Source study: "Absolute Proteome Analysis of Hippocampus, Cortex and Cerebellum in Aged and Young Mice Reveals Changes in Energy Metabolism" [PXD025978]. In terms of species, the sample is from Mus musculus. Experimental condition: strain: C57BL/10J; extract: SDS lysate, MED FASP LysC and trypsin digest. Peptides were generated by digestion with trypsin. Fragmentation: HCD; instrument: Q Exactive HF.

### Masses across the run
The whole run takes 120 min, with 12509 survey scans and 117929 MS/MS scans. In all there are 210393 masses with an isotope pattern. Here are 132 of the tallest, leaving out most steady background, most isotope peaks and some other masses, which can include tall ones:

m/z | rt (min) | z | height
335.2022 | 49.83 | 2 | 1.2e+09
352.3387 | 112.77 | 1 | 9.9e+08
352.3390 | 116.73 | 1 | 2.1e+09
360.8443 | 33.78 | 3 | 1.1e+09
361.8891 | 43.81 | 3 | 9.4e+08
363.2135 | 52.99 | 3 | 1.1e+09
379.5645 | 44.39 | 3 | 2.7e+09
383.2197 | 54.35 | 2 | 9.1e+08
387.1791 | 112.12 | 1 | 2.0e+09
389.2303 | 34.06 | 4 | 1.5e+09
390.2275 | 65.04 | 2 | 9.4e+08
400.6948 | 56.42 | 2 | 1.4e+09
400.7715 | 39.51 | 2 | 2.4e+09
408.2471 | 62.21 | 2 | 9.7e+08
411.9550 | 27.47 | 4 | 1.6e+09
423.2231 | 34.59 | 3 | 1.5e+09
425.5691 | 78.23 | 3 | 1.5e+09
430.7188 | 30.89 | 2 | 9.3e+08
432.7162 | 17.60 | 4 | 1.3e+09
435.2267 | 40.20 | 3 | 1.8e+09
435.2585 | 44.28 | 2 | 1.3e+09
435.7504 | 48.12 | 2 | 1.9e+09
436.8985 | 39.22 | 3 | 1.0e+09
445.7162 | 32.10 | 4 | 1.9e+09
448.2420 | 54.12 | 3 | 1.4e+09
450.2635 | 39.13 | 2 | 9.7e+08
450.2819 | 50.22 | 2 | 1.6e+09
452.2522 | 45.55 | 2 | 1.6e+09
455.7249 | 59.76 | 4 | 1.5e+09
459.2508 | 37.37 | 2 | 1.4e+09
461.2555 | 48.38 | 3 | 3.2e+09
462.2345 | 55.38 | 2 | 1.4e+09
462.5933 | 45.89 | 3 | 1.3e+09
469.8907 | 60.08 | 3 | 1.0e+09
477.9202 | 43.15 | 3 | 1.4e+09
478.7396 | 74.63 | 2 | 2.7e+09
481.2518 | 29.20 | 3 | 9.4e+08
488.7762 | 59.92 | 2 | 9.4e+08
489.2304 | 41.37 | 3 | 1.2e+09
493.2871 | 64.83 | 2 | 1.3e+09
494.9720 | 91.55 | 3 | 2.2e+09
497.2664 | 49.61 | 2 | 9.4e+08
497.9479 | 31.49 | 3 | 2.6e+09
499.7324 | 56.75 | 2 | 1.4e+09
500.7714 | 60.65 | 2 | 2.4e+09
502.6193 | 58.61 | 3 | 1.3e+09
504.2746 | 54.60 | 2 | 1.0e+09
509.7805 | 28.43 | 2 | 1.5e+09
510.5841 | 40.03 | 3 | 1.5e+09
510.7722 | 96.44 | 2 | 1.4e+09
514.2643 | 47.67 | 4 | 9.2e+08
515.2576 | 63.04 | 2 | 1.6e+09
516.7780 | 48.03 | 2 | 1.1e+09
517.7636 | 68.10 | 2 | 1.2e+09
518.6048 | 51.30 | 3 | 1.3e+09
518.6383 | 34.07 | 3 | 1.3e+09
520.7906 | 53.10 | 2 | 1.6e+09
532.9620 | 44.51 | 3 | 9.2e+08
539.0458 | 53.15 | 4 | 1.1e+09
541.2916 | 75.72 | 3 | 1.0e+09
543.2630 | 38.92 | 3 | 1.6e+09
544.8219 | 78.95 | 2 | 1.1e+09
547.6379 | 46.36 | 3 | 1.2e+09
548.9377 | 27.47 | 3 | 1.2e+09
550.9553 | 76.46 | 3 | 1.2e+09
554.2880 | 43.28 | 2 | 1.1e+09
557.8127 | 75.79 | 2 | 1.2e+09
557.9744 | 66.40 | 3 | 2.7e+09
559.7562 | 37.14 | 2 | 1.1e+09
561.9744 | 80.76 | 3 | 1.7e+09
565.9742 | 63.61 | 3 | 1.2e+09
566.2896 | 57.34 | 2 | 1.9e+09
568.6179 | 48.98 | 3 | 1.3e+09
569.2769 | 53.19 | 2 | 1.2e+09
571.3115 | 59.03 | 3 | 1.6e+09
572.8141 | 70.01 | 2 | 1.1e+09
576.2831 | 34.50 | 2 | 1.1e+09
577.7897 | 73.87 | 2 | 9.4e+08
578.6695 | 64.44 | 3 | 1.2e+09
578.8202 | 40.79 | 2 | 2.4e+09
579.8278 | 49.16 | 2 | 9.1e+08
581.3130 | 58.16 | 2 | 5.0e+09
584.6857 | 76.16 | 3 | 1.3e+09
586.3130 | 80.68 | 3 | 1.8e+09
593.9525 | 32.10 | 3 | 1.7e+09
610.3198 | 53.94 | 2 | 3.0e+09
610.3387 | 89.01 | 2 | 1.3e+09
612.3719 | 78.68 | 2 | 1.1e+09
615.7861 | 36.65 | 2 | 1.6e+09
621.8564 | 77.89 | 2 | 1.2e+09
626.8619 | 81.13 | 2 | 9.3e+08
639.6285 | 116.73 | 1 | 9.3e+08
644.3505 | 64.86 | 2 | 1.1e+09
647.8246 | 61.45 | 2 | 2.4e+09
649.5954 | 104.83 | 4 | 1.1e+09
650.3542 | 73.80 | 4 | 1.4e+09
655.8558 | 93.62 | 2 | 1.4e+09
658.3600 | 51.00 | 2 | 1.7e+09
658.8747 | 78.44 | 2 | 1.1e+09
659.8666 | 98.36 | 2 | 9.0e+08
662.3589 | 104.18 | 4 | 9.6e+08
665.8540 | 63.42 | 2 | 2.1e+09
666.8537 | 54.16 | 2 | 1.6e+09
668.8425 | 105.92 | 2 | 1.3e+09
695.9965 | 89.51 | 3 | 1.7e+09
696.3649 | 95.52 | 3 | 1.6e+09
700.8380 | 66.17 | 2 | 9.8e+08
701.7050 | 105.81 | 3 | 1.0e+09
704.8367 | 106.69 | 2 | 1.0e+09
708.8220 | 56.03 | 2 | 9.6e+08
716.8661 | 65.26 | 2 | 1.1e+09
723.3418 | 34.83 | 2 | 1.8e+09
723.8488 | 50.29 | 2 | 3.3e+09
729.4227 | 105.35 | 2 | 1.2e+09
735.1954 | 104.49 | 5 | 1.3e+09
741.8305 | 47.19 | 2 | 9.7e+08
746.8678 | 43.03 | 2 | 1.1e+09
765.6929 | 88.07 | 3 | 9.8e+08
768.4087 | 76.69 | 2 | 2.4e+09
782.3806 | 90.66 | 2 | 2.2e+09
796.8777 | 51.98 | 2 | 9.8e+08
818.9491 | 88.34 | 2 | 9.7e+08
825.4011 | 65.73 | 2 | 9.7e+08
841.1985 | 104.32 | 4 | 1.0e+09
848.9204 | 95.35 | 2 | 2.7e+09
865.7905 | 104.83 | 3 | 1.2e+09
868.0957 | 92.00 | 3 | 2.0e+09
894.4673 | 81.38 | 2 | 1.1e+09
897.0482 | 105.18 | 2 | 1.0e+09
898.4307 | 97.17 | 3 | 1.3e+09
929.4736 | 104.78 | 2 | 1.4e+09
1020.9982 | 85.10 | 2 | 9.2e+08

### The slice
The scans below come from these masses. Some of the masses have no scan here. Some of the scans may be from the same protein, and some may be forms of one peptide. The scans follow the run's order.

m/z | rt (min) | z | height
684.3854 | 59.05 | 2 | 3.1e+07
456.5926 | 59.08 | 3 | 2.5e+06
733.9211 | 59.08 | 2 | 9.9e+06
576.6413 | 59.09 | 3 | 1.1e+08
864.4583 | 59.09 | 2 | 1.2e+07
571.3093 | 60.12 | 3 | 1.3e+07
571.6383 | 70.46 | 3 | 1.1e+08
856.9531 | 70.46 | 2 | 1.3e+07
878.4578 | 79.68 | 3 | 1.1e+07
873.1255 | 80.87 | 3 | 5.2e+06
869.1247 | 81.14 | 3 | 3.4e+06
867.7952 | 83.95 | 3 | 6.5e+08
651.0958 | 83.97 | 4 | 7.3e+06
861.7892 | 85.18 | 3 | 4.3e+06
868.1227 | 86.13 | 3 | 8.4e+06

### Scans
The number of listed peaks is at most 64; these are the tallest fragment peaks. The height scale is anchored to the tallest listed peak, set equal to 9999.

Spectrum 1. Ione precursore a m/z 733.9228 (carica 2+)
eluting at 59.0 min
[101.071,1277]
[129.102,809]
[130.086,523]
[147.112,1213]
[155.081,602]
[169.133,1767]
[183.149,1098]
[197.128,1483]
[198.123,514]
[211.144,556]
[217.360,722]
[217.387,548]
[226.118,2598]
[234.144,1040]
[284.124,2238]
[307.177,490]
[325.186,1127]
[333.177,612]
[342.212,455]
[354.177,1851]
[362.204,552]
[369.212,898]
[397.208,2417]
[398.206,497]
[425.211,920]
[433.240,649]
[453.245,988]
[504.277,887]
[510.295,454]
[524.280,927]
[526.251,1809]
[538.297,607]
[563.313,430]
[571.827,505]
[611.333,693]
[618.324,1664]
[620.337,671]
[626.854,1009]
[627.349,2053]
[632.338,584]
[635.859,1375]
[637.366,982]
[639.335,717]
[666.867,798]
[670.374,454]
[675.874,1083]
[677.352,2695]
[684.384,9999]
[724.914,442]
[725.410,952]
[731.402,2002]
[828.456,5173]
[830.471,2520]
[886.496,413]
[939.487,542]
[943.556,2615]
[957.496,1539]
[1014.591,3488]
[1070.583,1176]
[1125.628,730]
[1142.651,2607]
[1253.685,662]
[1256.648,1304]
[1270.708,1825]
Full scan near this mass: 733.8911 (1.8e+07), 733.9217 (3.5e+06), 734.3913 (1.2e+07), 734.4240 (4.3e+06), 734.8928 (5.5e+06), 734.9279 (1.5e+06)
Matched peaks:
ion	m/z
Imm-Q	101.071
y1-H2O	129.102
y1-NH3	130.086
y1	147.112
a2	169.133
b2	197.128
PQ-CO internal	198.123
PQ internal	226.118
b3-H2O	307.177
b3	325.186
y3	333.177
PQQ internal	354.177
PQQA internal	425.211
b4	453.245
b5	524.280
PQQAL internal	538.297
y10-NH3++	563.313
y10++	571.827
y5	618.324
b6-NH3	620.337
y11-H2O++	626.854
y11-NH3++	627.349
y11++	635.859
b6	637.366
y12-NH3++	675.874
y12++	684.384
parent-H2O++	724.914
parent-NH3++	725.410
y6	731.402
y7	830.471
y8	943.556
y9	1014.591
y10-NH3	1125.628
y10	1142.651
y11-NH3	1253.685
y11	1270.708
ID: VPQQALVIREGEK, 99%

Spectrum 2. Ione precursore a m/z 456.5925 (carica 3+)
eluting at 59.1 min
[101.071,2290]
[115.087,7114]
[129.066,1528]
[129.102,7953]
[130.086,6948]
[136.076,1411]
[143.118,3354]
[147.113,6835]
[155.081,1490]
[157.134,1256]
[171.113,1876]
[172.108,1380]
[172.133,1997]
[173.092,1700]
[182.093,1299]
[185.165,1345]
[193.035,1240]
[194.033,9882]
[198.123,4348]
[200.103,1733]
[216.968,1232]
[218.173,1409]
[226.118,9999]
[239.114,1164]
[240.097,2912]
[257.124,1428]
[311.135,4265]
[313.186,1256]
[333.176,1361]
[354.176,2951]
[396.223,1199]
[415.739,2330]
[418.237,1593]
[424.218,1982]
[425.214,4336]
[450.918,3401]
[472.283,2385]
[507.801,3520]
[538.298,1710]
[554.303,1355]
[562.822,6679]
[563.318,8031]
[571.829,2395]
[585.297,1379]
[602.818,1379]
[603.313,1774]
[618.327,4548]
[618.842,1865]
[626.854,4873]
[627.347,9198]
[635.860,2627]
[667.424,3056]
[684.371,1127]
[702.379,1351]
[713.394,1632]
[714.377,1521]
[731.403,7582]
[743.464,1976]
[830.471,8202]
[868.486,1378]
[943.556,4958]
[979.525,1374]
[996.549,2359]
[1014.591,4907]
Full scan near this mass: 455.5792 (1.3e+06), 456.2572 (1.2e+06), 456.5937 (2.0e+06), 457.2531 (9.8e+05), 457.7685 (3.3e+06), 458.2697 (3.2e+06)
Compared with scan 1, the neutral mass is about 99.08 Da lighter. The two peak together, so the shorter may have broken off the longer in the ion source. The peaks in common include scan 1's y3, y5, y6, y7, y8, y9, y10++ and y11++. Shifted by that mass: that scan's b3 to 226.118 (b2 here), b4 to 354.176 (b3 here), b5 to 425.214 (b4 here), b6 to 538.298 (b5 here).
Matched peaks:
ion	m/z
Imm-Q	101.071
y1-H2O	129.102
y1-NH3	130.086
y1	147.113
QA-CO internal	172.108
a2	198.123
QA internal	200.103
b2	226.118
QQ internal	257.124
QAL internal	313.186
y3	333.176
b3	354.176
y7++	415.739
b4	425.214
parent-NH3+++	450.918
y8++	472.283
y9++	507.801
b5	538.298
y10-H2O++	562.822
y10-NH3++	563.318
y10++	571.829
b11-NH3++	602.818
y5	618.327
y11-H2O++	626.854
y11-NH3++	627.347
y11++	635.860
y6-H2O	713.394
y6-NH3	714.377
y6	731.403
y7	830.471
y8	943.556
y9	1014.591
ID: PQQALVIREGEK, 99%

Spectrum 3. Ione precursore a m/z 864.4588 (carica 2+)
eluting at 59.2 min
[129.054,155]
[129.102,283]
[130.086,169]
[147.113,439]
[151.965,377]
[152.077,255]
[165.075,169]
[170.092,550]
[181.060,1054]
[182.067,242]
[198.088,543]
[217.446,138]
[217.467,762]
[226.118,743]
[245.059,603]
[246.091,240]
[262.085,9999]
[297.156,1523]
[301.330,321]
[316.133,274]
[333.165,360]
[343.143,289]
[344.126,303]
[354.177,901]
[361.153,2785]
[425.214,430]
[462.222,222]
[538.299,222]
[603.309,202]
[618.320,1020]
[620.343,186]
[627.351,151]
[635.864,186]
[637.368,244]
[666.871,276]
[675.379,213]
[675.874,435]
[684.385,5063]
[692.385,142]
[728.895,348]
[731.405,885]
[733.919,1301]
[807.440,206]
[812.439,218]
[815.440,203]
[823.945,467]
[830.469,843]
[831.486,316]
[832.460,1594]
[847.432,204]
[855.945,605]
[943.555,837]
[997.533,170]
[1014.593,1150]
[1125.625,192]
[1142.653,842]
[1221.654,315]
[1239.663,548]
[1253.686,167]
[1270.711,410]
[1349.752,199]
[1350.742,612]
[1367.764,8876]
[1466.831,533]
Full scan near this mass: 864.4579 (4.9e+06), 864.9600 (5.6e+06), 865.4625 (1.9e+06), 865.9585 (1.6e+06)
Relative to scan 1, the neutral mass is about 261.07 Da heavier. The two peak together, so the shorter may have broken off the longer in the ion source. The peaks in common include scan 1's y6, y7, y8, y9, y10, y11, y11++ and y12++.
Matched peaks:
ion	m/z
y1-H2O	129.102
y1-NH3	130.086
y1	147.113
b2-CH4SO	198.088
PQ internal	226.118
b2-NH3	245.059
b2	262.085
b3-CH4SO	297.156
b3-H2O	343.143
b3-NH3	344.126
PQQ internal	354.177
b3	361.153
PQQA internal	425.214
y4	462.222
PQQAL internal	538.299
y5	618.320
y11-NH3++	627.351
y11++	635.864
PQQALV internal	637.368
y12-H2O++	675.379
y12-NH3++	675.874
y12++	684.385
y6	731.405
y13++	733.919
y14++	807.440
y7	830.469
parent-CH4SO++	832.460
parent-NH3++	855.945
y8	943.555
y9	1014.593
y10-NH3	1125.625
y10	1142.653
y11-NH3	1253.686
y11	1270.711
y12-H2O	1349.752
y12-NH3	1350.742
y12	1367.764
y13	1466.831
ID: NM[+15.9949]VPQQALVIREGEK, 99%

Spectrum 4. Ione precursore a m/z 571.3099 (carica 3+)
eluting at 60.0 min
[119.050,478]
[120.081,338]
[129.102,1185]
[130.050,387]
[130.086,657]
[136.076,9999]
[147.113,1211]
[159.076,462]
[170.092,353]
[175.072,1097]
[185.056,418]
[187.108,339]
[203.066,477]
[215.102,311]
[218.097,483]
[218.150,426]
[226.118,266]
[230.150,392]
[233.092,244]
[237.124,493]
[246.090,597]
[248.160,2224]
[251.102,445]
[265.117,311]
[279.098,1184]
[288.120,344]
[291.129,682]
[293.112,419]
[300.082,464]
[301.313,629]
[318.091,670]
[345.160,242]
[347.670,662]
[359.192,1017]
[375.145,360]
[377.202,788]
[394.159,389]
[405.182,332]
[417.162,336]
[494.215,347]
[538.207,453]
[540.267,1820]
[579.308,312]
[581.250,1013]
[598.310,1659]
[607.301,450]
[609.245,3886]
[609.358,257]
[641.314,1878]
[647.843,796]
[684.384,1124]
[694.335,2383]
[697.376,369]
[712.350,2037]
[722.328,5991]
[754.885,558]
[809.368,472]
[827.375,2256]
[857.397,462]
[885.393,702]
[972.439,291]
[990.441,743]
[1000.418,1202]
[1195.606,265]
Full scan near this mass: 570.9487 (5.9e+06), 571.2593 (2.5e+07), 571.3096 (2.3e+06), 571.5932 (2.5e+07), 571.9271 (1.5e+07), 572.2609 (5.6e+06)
Against scan 3, the neutral mass is about 16.00 Da lighter. Shared peaks include scan 3's y1 and y12++. Shifted by that mass: that scan's b2 to 246.090, b3 to 345.160.
Matched peaks:
ion	m/z
y1-H2O	129.102
y1-NH3	130.086
y1	147.113
a2	218.097
b2	246.090
b3	345.160
y12++	684.384
ID: NMVPQQALVIREGEK, 60%
Probable co-eluting peptide: DCRYALYDATYETK, 3+, precursor 571.26. Ions: y2 248.160, b3 375.145, y3 377.202, b4 538.207, y4 540.267, b5 609.245, y5 641.314, y6 712.350, b6 722.328, y7 827.375, b7 885.393, y8 990.441, b8 1000.418

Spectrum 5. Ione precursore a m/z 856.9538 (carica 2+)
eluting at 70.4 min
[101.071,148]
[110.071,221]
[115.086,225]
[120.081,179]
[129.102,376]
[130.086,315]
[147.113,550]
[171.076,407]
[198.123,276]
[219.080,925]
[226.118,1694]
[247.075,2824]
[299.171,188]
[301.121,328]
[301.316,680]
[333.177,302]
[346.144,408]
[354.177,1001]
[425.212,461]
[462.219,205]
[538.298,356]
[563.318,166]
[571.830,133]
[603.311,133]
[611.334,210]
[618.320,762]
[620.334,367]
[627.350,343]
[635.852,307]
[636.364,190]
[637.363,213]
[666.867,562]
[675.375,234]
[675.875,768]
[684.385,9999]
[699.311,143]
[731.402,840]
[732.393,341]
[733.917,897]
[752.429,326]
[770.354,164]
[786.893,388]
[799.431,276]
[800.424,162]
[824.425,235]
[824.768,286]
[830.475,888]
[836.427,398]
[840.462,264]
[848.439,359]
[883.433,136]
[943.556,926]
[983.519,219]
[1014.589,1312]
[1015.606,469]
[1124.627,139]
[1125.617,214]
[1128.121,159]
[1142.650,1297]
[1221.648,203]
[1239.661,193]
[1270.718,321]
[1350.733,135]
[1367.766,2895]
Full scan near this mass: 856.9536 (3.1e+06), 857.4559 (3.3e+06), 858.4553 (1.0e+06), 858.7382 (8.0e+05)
Against scan 3, the neutral mass is about 15.01 Da lighter. Shared peaks include that scan's y8, y9, y10, y11, y11++, y12, y12++ and y13++. Shifted by that mass: scan 3's b2 to 247.075, b3 to 346.144.
Matched peaks:
ion	m/z
Imm-Q	101.071
y1-H2O	129.102
y1-NH3	130.086
y1	147.113
PQ-CO internal	198.123
a2	219.080
PQ internal	226.118
b2	247.075
y3	333.177
b3	346.144
PQQ internal	354.177
PQQA internal	425.212
y4	462.219
PQQAL internal	538.298
y10-NH3++	563.318
y10++	571.830
y5	618.320
y11-NH3++	627.350
y11++	635.852
PQQALV internal	637.363
y12-H2O++	675.375
y12-NH3++	675.875
y12++	684.385
b6	699.311
y6	731.402
y13++	733.917
b7	770.354
y14++	799.431
y7	830.475
parent-NH3++	848.439
b8	883.433
y8	943.556
y9	1014.589
y10-H2O	1124.627
y10-NH3	1125.617
y10	1142.650
y11	1270.718
y12-NH3	1350.733
y12	1367.766
ID: N[+0.9840]MVPQQALVIREGEK, 99%

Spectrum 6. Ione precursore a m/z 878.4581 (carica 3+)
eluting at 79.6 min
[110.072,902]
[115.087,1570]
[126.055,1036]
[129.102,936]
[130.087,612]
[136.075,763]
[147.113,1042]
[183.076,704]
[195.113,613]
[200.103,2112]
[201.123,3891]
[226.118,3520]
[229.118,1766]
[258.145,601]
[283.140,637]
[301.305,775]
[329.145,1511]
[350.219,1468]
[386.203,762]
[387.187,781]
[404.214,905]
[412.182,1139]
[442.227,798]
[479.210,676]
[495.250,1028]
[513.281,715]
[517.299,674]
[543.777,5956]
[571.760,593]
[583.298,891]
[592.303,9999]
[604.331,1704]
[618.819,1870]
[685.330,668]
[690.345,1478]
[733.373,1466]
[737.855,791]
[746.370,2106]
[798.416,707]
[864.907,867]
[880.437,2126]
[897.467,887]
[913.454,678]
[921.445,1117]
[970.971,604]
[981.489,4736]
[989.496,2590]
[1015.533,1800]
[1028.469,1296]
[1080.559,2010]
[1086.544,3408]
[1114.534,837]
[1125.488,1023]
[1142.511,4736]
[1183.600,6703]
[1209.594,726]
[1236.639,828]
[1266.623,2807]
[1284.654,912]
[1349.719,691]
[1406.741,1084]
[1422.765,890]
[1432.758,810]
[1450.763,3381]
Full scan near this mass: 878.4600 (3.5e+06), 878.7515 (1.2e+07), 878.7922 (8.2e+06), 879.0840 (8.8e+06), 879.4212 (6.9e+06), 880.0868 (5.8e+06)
Matched peaks:
ion	m/z
y1-H2O	129.102
y1-NH3	130.087
y1	147.113
b2-NH3	183.076
PP internal	195.113
b2	200.103
PNA internal	283.140
b3	329.145
b4	442.227
y8++	495.250
y9++	543.777
b11++	583.298
y10++	592.303
b12++	618.819
y5	690.345
y8	989.496
y9	1086.544
y10	1183.600
b12	1236.639
y11	1284.654
b13	1349.719
a14	1422.765
b14-H2O	1432.758
b14	1450.763
ID: AQEILARDGPNALTPPPTTPEW[+31.9898]VK, 85%

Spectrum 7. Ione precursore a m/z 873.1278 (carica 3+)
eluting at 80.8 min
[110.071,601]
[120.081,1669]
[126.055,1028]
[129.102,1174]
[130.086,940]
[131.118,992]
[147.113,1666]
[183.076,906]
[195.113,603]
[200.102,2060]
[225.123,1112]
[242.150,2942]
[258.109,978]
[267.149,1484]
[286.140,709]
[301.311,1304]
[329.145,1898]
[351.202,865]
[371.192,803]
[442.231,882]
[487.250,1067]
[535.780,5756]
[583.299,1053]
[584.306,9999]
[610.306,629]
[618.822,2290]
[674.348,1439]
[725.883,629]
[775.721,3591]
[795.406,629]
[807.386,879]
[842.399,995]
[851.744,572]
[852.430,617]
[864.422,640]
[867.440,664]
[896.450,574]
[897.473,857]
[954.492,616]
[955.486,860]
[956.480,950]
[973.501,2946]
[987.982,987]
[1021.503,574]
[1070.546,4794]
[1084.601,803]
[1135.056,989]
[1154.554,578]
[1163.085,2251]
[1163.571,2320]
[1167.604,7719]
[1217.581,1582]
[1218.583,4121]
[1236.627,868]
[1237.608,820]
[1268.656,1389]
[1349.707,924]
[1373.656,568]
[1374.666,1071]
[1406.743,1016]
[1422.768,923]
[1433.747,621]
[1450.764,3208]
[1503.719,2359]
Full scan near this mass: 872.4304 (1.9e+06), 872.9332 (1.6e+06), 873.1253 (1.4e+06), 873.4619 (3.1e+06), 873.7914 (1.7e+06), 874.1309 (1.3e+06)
Against scan 6, the neutral mass is about 15.99 Da lighter. Recurring here: scan 6's b3, b4, b11++, b12, b12++, b13, b14 and y1. Shifted by that mass, divided by the ion's charge: scan 6's y5 to 674.348, y8 to 973.501, y8++ to 487.250, y9 to 1070.546, y9++ to 535.780.
Matched peaks:
ion	m/z
y1-H2O	129.102
y1-NH3	130.086
y1	147.113
b2-NH3	183.076
PP internal	195.113
b2	200.102
QE internal	258.109
b3	329.145
QEI internal	371.192
b4	442.231
y8++	487.250
y9++	535.780
b11++	583.299
y10++	584.306
b12-NH3++	610.306
b12++	618.822
y5	674.348
b14++	725.883
y16-NH3++	852.430
parent-NH3+++	867.440
b8	897.473
b9	954.492
y8-H2O	955.486
y8-NH3	956.480
y8	973.501
y18-NH3++	987.982
y9	1070.546
y10	1167.604
b12	1236.627
y11	1268.656
b13	1349.707
a14	1422.768
b14-NH3	1433.747
b14	1450.764
ID: AQEILARDGPNALTPPPTTPEW[+15.9949]VK, 55%; else AQEILARDGPNALTPPPTTP[+15.9949]EWVK, 20%

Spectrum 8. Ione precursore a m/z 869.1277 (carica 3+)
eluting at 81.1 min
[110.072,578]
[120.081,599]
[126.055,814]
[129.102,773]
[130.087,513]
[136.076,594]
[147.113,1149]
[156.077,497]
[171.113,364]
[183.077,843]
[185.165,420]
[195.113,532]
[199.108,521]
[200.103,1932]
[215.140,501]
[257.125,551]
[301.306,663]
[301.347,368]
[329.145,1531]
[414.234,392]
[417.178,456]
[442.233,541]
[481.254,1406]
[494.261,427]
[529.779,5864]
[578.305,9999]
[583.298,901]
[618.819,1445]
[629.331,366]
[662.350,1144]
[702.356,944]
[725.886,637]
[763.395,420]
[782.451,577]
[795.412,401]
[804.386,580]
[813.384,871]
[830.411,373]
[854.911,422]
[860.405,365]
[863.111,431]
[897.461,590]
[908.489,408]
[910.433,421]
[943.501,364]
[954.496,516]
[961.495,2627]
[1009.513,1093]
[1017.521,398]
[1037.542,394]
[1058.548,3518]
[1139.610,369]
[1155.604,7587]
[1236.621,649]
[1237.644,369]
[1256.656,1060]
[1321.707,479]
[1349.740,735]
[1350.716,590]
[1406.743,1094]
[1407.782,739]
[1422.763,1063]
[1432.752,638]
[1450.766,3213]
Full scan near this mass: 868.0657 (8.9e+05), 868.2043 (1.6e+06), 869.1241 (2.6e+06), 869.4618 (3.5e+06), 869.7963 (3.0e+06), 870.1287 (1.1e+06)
Against scan 6, the neutral mass is about 27.99 Da lighter. The peaks in common include that scan's b2, b3, b4, b11++, b12, b12++, b14 and y1. Shifted by that mass, divided by the ion's charge: scan 6's y5 to 662.350, y8 to 961.495, y8++ to 481.254, y9 to 1058.548, y9++ to 529.779.
Matched peaks:
ion	m/z
y1-H2O	129.102
y1-NH3	130.087
y1	147.113
TP-CO internal	171.113
b2-NH3	183.077
PP internal	195.113
TP internal	199.108
b2	200.103
LT internal	215.140
b3	329.145
a4	414.234
PEW[+3.9949] internal	417.178
b4	442.233
y8++	481.254
PPPTT internal	494.261
y9++	529.779
y10++	578.305
b11++	583.298
b12++	618.819
y5	662.350
b14++	725.886
y6	763.395
b7	782.451
parent-H2O+++	863.111
b9	954.496
y8	961.495
y19-NH3++	1017.521
y9	1058.548
y10	1155.604
b12	1236.621
y11	1256.656
y13-H2O	1422.763
b14-H2O	1432.752
b14	1450.766
ID: AQEILARDGPNALTPPPTTPEW[+3.9949]VK, 85%

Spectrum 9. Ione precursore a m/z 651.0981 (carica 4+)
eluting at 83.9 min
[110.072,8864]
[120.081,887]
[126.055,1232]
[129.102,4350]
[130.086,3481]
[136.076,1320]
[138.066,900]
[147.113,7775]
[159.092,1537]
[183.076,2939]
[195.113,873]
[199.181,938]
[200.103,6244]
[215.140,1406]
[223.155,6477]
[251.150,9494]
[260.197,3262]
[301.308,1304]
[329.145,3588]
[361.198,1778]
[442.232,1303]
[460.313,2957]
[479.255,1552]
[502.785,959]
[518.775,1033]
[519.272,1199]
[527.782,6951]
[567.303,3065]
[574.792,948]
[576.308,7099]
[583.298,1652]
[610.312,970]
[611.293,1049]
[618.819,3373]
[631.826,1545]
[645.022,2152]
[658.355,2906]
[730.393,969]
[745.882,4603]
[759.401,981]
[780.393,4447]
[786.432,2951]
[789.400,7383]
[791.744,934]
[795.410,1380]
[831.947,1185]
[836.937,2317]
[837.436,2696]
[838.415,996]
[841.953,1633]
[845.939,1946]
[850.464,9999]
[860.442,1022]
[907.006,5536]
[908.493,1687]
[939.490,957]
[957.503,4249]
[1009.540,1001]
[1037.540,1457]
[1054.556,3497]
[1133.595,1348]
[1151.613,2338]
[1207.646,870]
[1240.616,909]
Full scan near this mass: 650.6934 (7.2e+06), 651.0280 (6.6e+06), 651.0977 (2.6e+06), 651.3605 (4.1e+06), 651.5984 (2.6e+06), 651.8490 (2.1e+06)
Compared with scan 8, this peptide measures about 4.00 Da lighter. Shared peaks include scan 8's b2, b3, b4, b11++, b12++ and y1. Moved by the same mass, divided by the ion's charge: that scan's y5 to 658.355, y6 to 759.401, y8 to 957.503, y8++ to 479.255, y9 to 1054.556.
Matched peaks:
ion	m/z
y1-H2O	129.102
y1-NH3	130.086
y1	147.113
Imm-W	159.092
b2-NH3	183.076
PP internal	195.113
b2	200.103
LT internal	215.140
b3	329.145
b4	442.232
y8++	479.255
y9-H2O++	518.775
y9-NH3++	519.272
y9++	527.782
y10-H2O++	567.303
b11-NH3++	574.792
y10++	576.308
b11++	583.298
b12-NH3++	610.312
b12++	618.819
y5	658.355
y6	759.401
y8-H2O	939.490
y8	957.503
y9	1054.556
y10-H2O	1133.595
y10	1151.613
ID: AQEILARDGPNALTPPPTTPEWVK, 99%

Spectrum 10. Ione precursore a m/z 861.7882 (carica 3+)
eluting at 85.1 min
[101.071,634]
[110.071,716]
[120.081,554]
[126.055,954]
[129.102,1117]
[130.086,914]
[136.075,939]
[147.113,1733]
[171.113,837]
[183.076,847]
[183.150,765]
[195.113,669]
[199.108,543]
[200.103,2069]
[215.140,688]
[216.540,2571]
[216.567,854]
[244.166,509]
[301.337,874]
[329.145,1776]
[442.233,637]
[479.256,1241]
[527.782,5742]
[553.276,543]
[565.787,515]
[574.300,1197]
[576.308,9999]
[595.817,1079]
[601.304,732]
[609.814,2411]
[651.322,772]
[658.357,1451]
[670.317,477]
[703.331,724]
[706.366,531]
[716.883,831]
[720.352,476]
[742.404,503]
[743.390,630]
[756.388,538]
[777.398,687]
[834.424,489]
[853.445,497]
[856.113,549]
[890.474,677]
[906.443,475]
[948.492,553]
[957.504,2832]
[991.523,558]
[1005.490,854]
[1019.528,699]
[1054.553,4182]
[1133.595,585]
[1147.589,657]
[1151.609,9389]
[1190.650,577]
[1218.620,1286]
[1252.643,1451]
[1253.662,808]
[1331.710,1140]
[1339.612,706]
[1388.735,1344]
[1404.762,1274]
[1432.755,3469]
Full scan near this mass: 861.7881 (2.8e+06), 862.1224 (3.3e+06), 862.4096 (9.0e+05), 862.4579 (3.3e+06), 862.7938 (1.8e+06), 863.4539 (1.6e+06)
Matched peaks:
ion	m/z
Imm-Q	101.071
y1-H2O	129.102
y1-NH3	130.086
y1	147.113
TP-CO internal	171.113
b2-NH3	183.076
PP internal	195.113
TP internal	199.108
b2	200.103
LT internal	215.140
b3	329.145
b4	442.233
y8++	479.256
y9++	527.782
b11-NH3++	565.787
b11++	574.300
y10++	576.308
b12-NH3++	601.304
b12++	609.814
y5	658.357
b14++	716.883
b17-H2O++	853.445
parent-NH3+++	856.113
y8	957.504
y9	1054.553
y10-H2O	1133.595
b11	1147.589
y10	1151.609
b12	1218.620
y11	1252.643
b13	1331.710
a14	1404.762
b14	1432.755
ID: AQEILARD[-18.0106]GPNALTPPPTTPEWVK, 35%

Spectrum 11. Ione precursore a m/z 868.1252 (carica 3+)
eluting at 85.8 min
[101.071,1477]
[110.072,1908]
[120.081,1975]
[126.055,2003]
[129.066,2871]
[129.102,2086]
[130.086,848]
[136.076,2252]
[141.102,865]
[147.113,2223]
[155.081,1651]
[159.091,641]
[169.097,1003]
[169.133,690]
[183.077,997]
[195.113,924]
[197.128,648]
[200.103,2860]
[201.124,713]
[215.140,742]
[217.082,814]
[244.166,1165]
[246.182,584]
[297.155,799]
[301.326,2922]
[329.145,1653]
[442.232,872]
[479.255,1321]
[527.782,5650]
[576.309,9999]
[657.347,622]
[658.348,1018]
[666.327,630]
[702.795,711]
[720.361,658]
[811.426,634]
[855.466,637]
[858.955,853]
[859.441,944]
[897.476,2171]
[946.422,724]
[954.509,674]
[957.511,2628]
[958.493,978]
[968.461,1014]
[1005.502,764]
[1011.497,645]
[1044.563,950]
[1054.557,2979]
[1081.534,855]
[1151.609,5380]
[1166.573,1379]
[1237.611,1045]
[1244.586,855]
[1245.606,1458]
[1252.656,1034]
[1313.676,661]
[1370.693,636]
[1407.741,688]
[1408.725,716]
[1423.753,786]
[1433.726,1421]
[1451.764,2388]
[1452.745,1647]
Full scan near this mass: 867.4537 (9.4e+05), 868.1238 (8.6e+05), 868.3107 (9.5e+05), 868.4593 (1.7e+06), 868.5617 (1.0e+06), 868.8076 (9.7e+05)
Relative to scan 9, this peptide measures about 0.99 Da heavier. The peaks in common include scan 9's y1, y5, y8, y8++, y9, y9++, y10 and y10++.
Matched peaks:
ion	m/z
Imm-Q	101.071
y1-H2O	129.102
y1-NH3	130.086
y1	147.113
GP internal	155.081
Imm-W	159.091
b2-NH3	183.077
PP internal	195.113
LT-H2O internal	197.128
b2	200.103
LT internal	215.140
y2	246.182
b3	329.145
b4	442.232
y8++	479.255
y9++	527.782
y10++	576.309
y5	658.348
b8	897.476
b9	954.509
y8	957.511
y9	1054.557
y10	1151.609
b11	1166.573
b12	1237.611
y11	1252.656
a14	1423.753
b14-H2O	1433.726
b14	1451.764
ID: AQEILARDGPN[+0.9840]ALTPPPTTPEWVK, 98%

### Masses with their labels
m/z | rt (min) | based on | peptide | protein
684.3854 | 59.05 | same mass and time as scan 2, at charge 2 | PQQALVIREGEK | Atp1a3 (or a close relative)
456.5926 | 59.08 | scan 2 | PQQALVIREGEK | Atp1a3 (or a close relative)
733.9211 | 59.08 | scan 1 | VPQQALVIREGEK | Atp1a3 (or a close relative)
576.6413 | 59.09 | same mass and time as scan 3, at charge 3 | NM[+15.9949]VPQQALVIREGEK | Atp1a3 (or a close relative)
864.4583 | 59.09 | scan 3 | NM[+15.9949]VPQQALVIREGEK | Atp1a3 (or a close relative)
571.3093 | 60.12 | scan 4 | NMVPQQALVIREGEK (uncertain) | Atp1a3 (or a close relative), if the peptide is right
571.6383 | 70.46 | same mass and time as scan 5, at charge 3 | N[+0.9840]MVPQQALVIREGEK | Atp1a3 (or a close relative)
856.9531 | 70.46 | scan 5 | N[+0.9840]MVPQQALVIREGEK | Atp1a3 (or a close relative)
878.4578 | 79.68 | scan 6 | AQEILARDGPNALTPPPTTPEW[+31.9898]VK | Atp1a3
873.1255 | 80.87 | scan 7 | AQEILARDGPNALTPPPTTPEW[+15.9949]VK (uncertain) | Atp1a3, if the peptide is right
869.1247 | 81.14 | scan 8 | AQEILARDGPNALTPPPTTPEW[+3.9949]VK | Atp1a3
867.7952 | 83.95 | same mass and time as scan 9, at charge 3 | AQEILARDGPNALTPPPTTPEWVK | Atp1a3
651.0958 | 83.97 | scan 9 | AQEILARDGPNALTPPPTTPEWVK | Atp1a3
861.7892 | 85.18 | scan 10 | AQEILARD[-18.0106]GPNALTPPPTTPEWVK (only a guess) | Atp1a3, if the peptide is right
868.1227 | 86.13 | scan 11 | AQEILARDGPN[+0.9840]ALTPPPTTPEWVK | Atp1a3

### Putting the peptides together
- Scans 1, 2, 3, 5, 6, 8, 9 and 11: 4 peptides of Sodium/potassium-transporting ATPase subunit alpha-3 (Atp1a3, Q6PIC6). These scans cover residues 58-81 and 153-167 of its 1013 residues. 3 of the peptides could also come from a close relative. Scans 4, 7 and 10 may belong here too.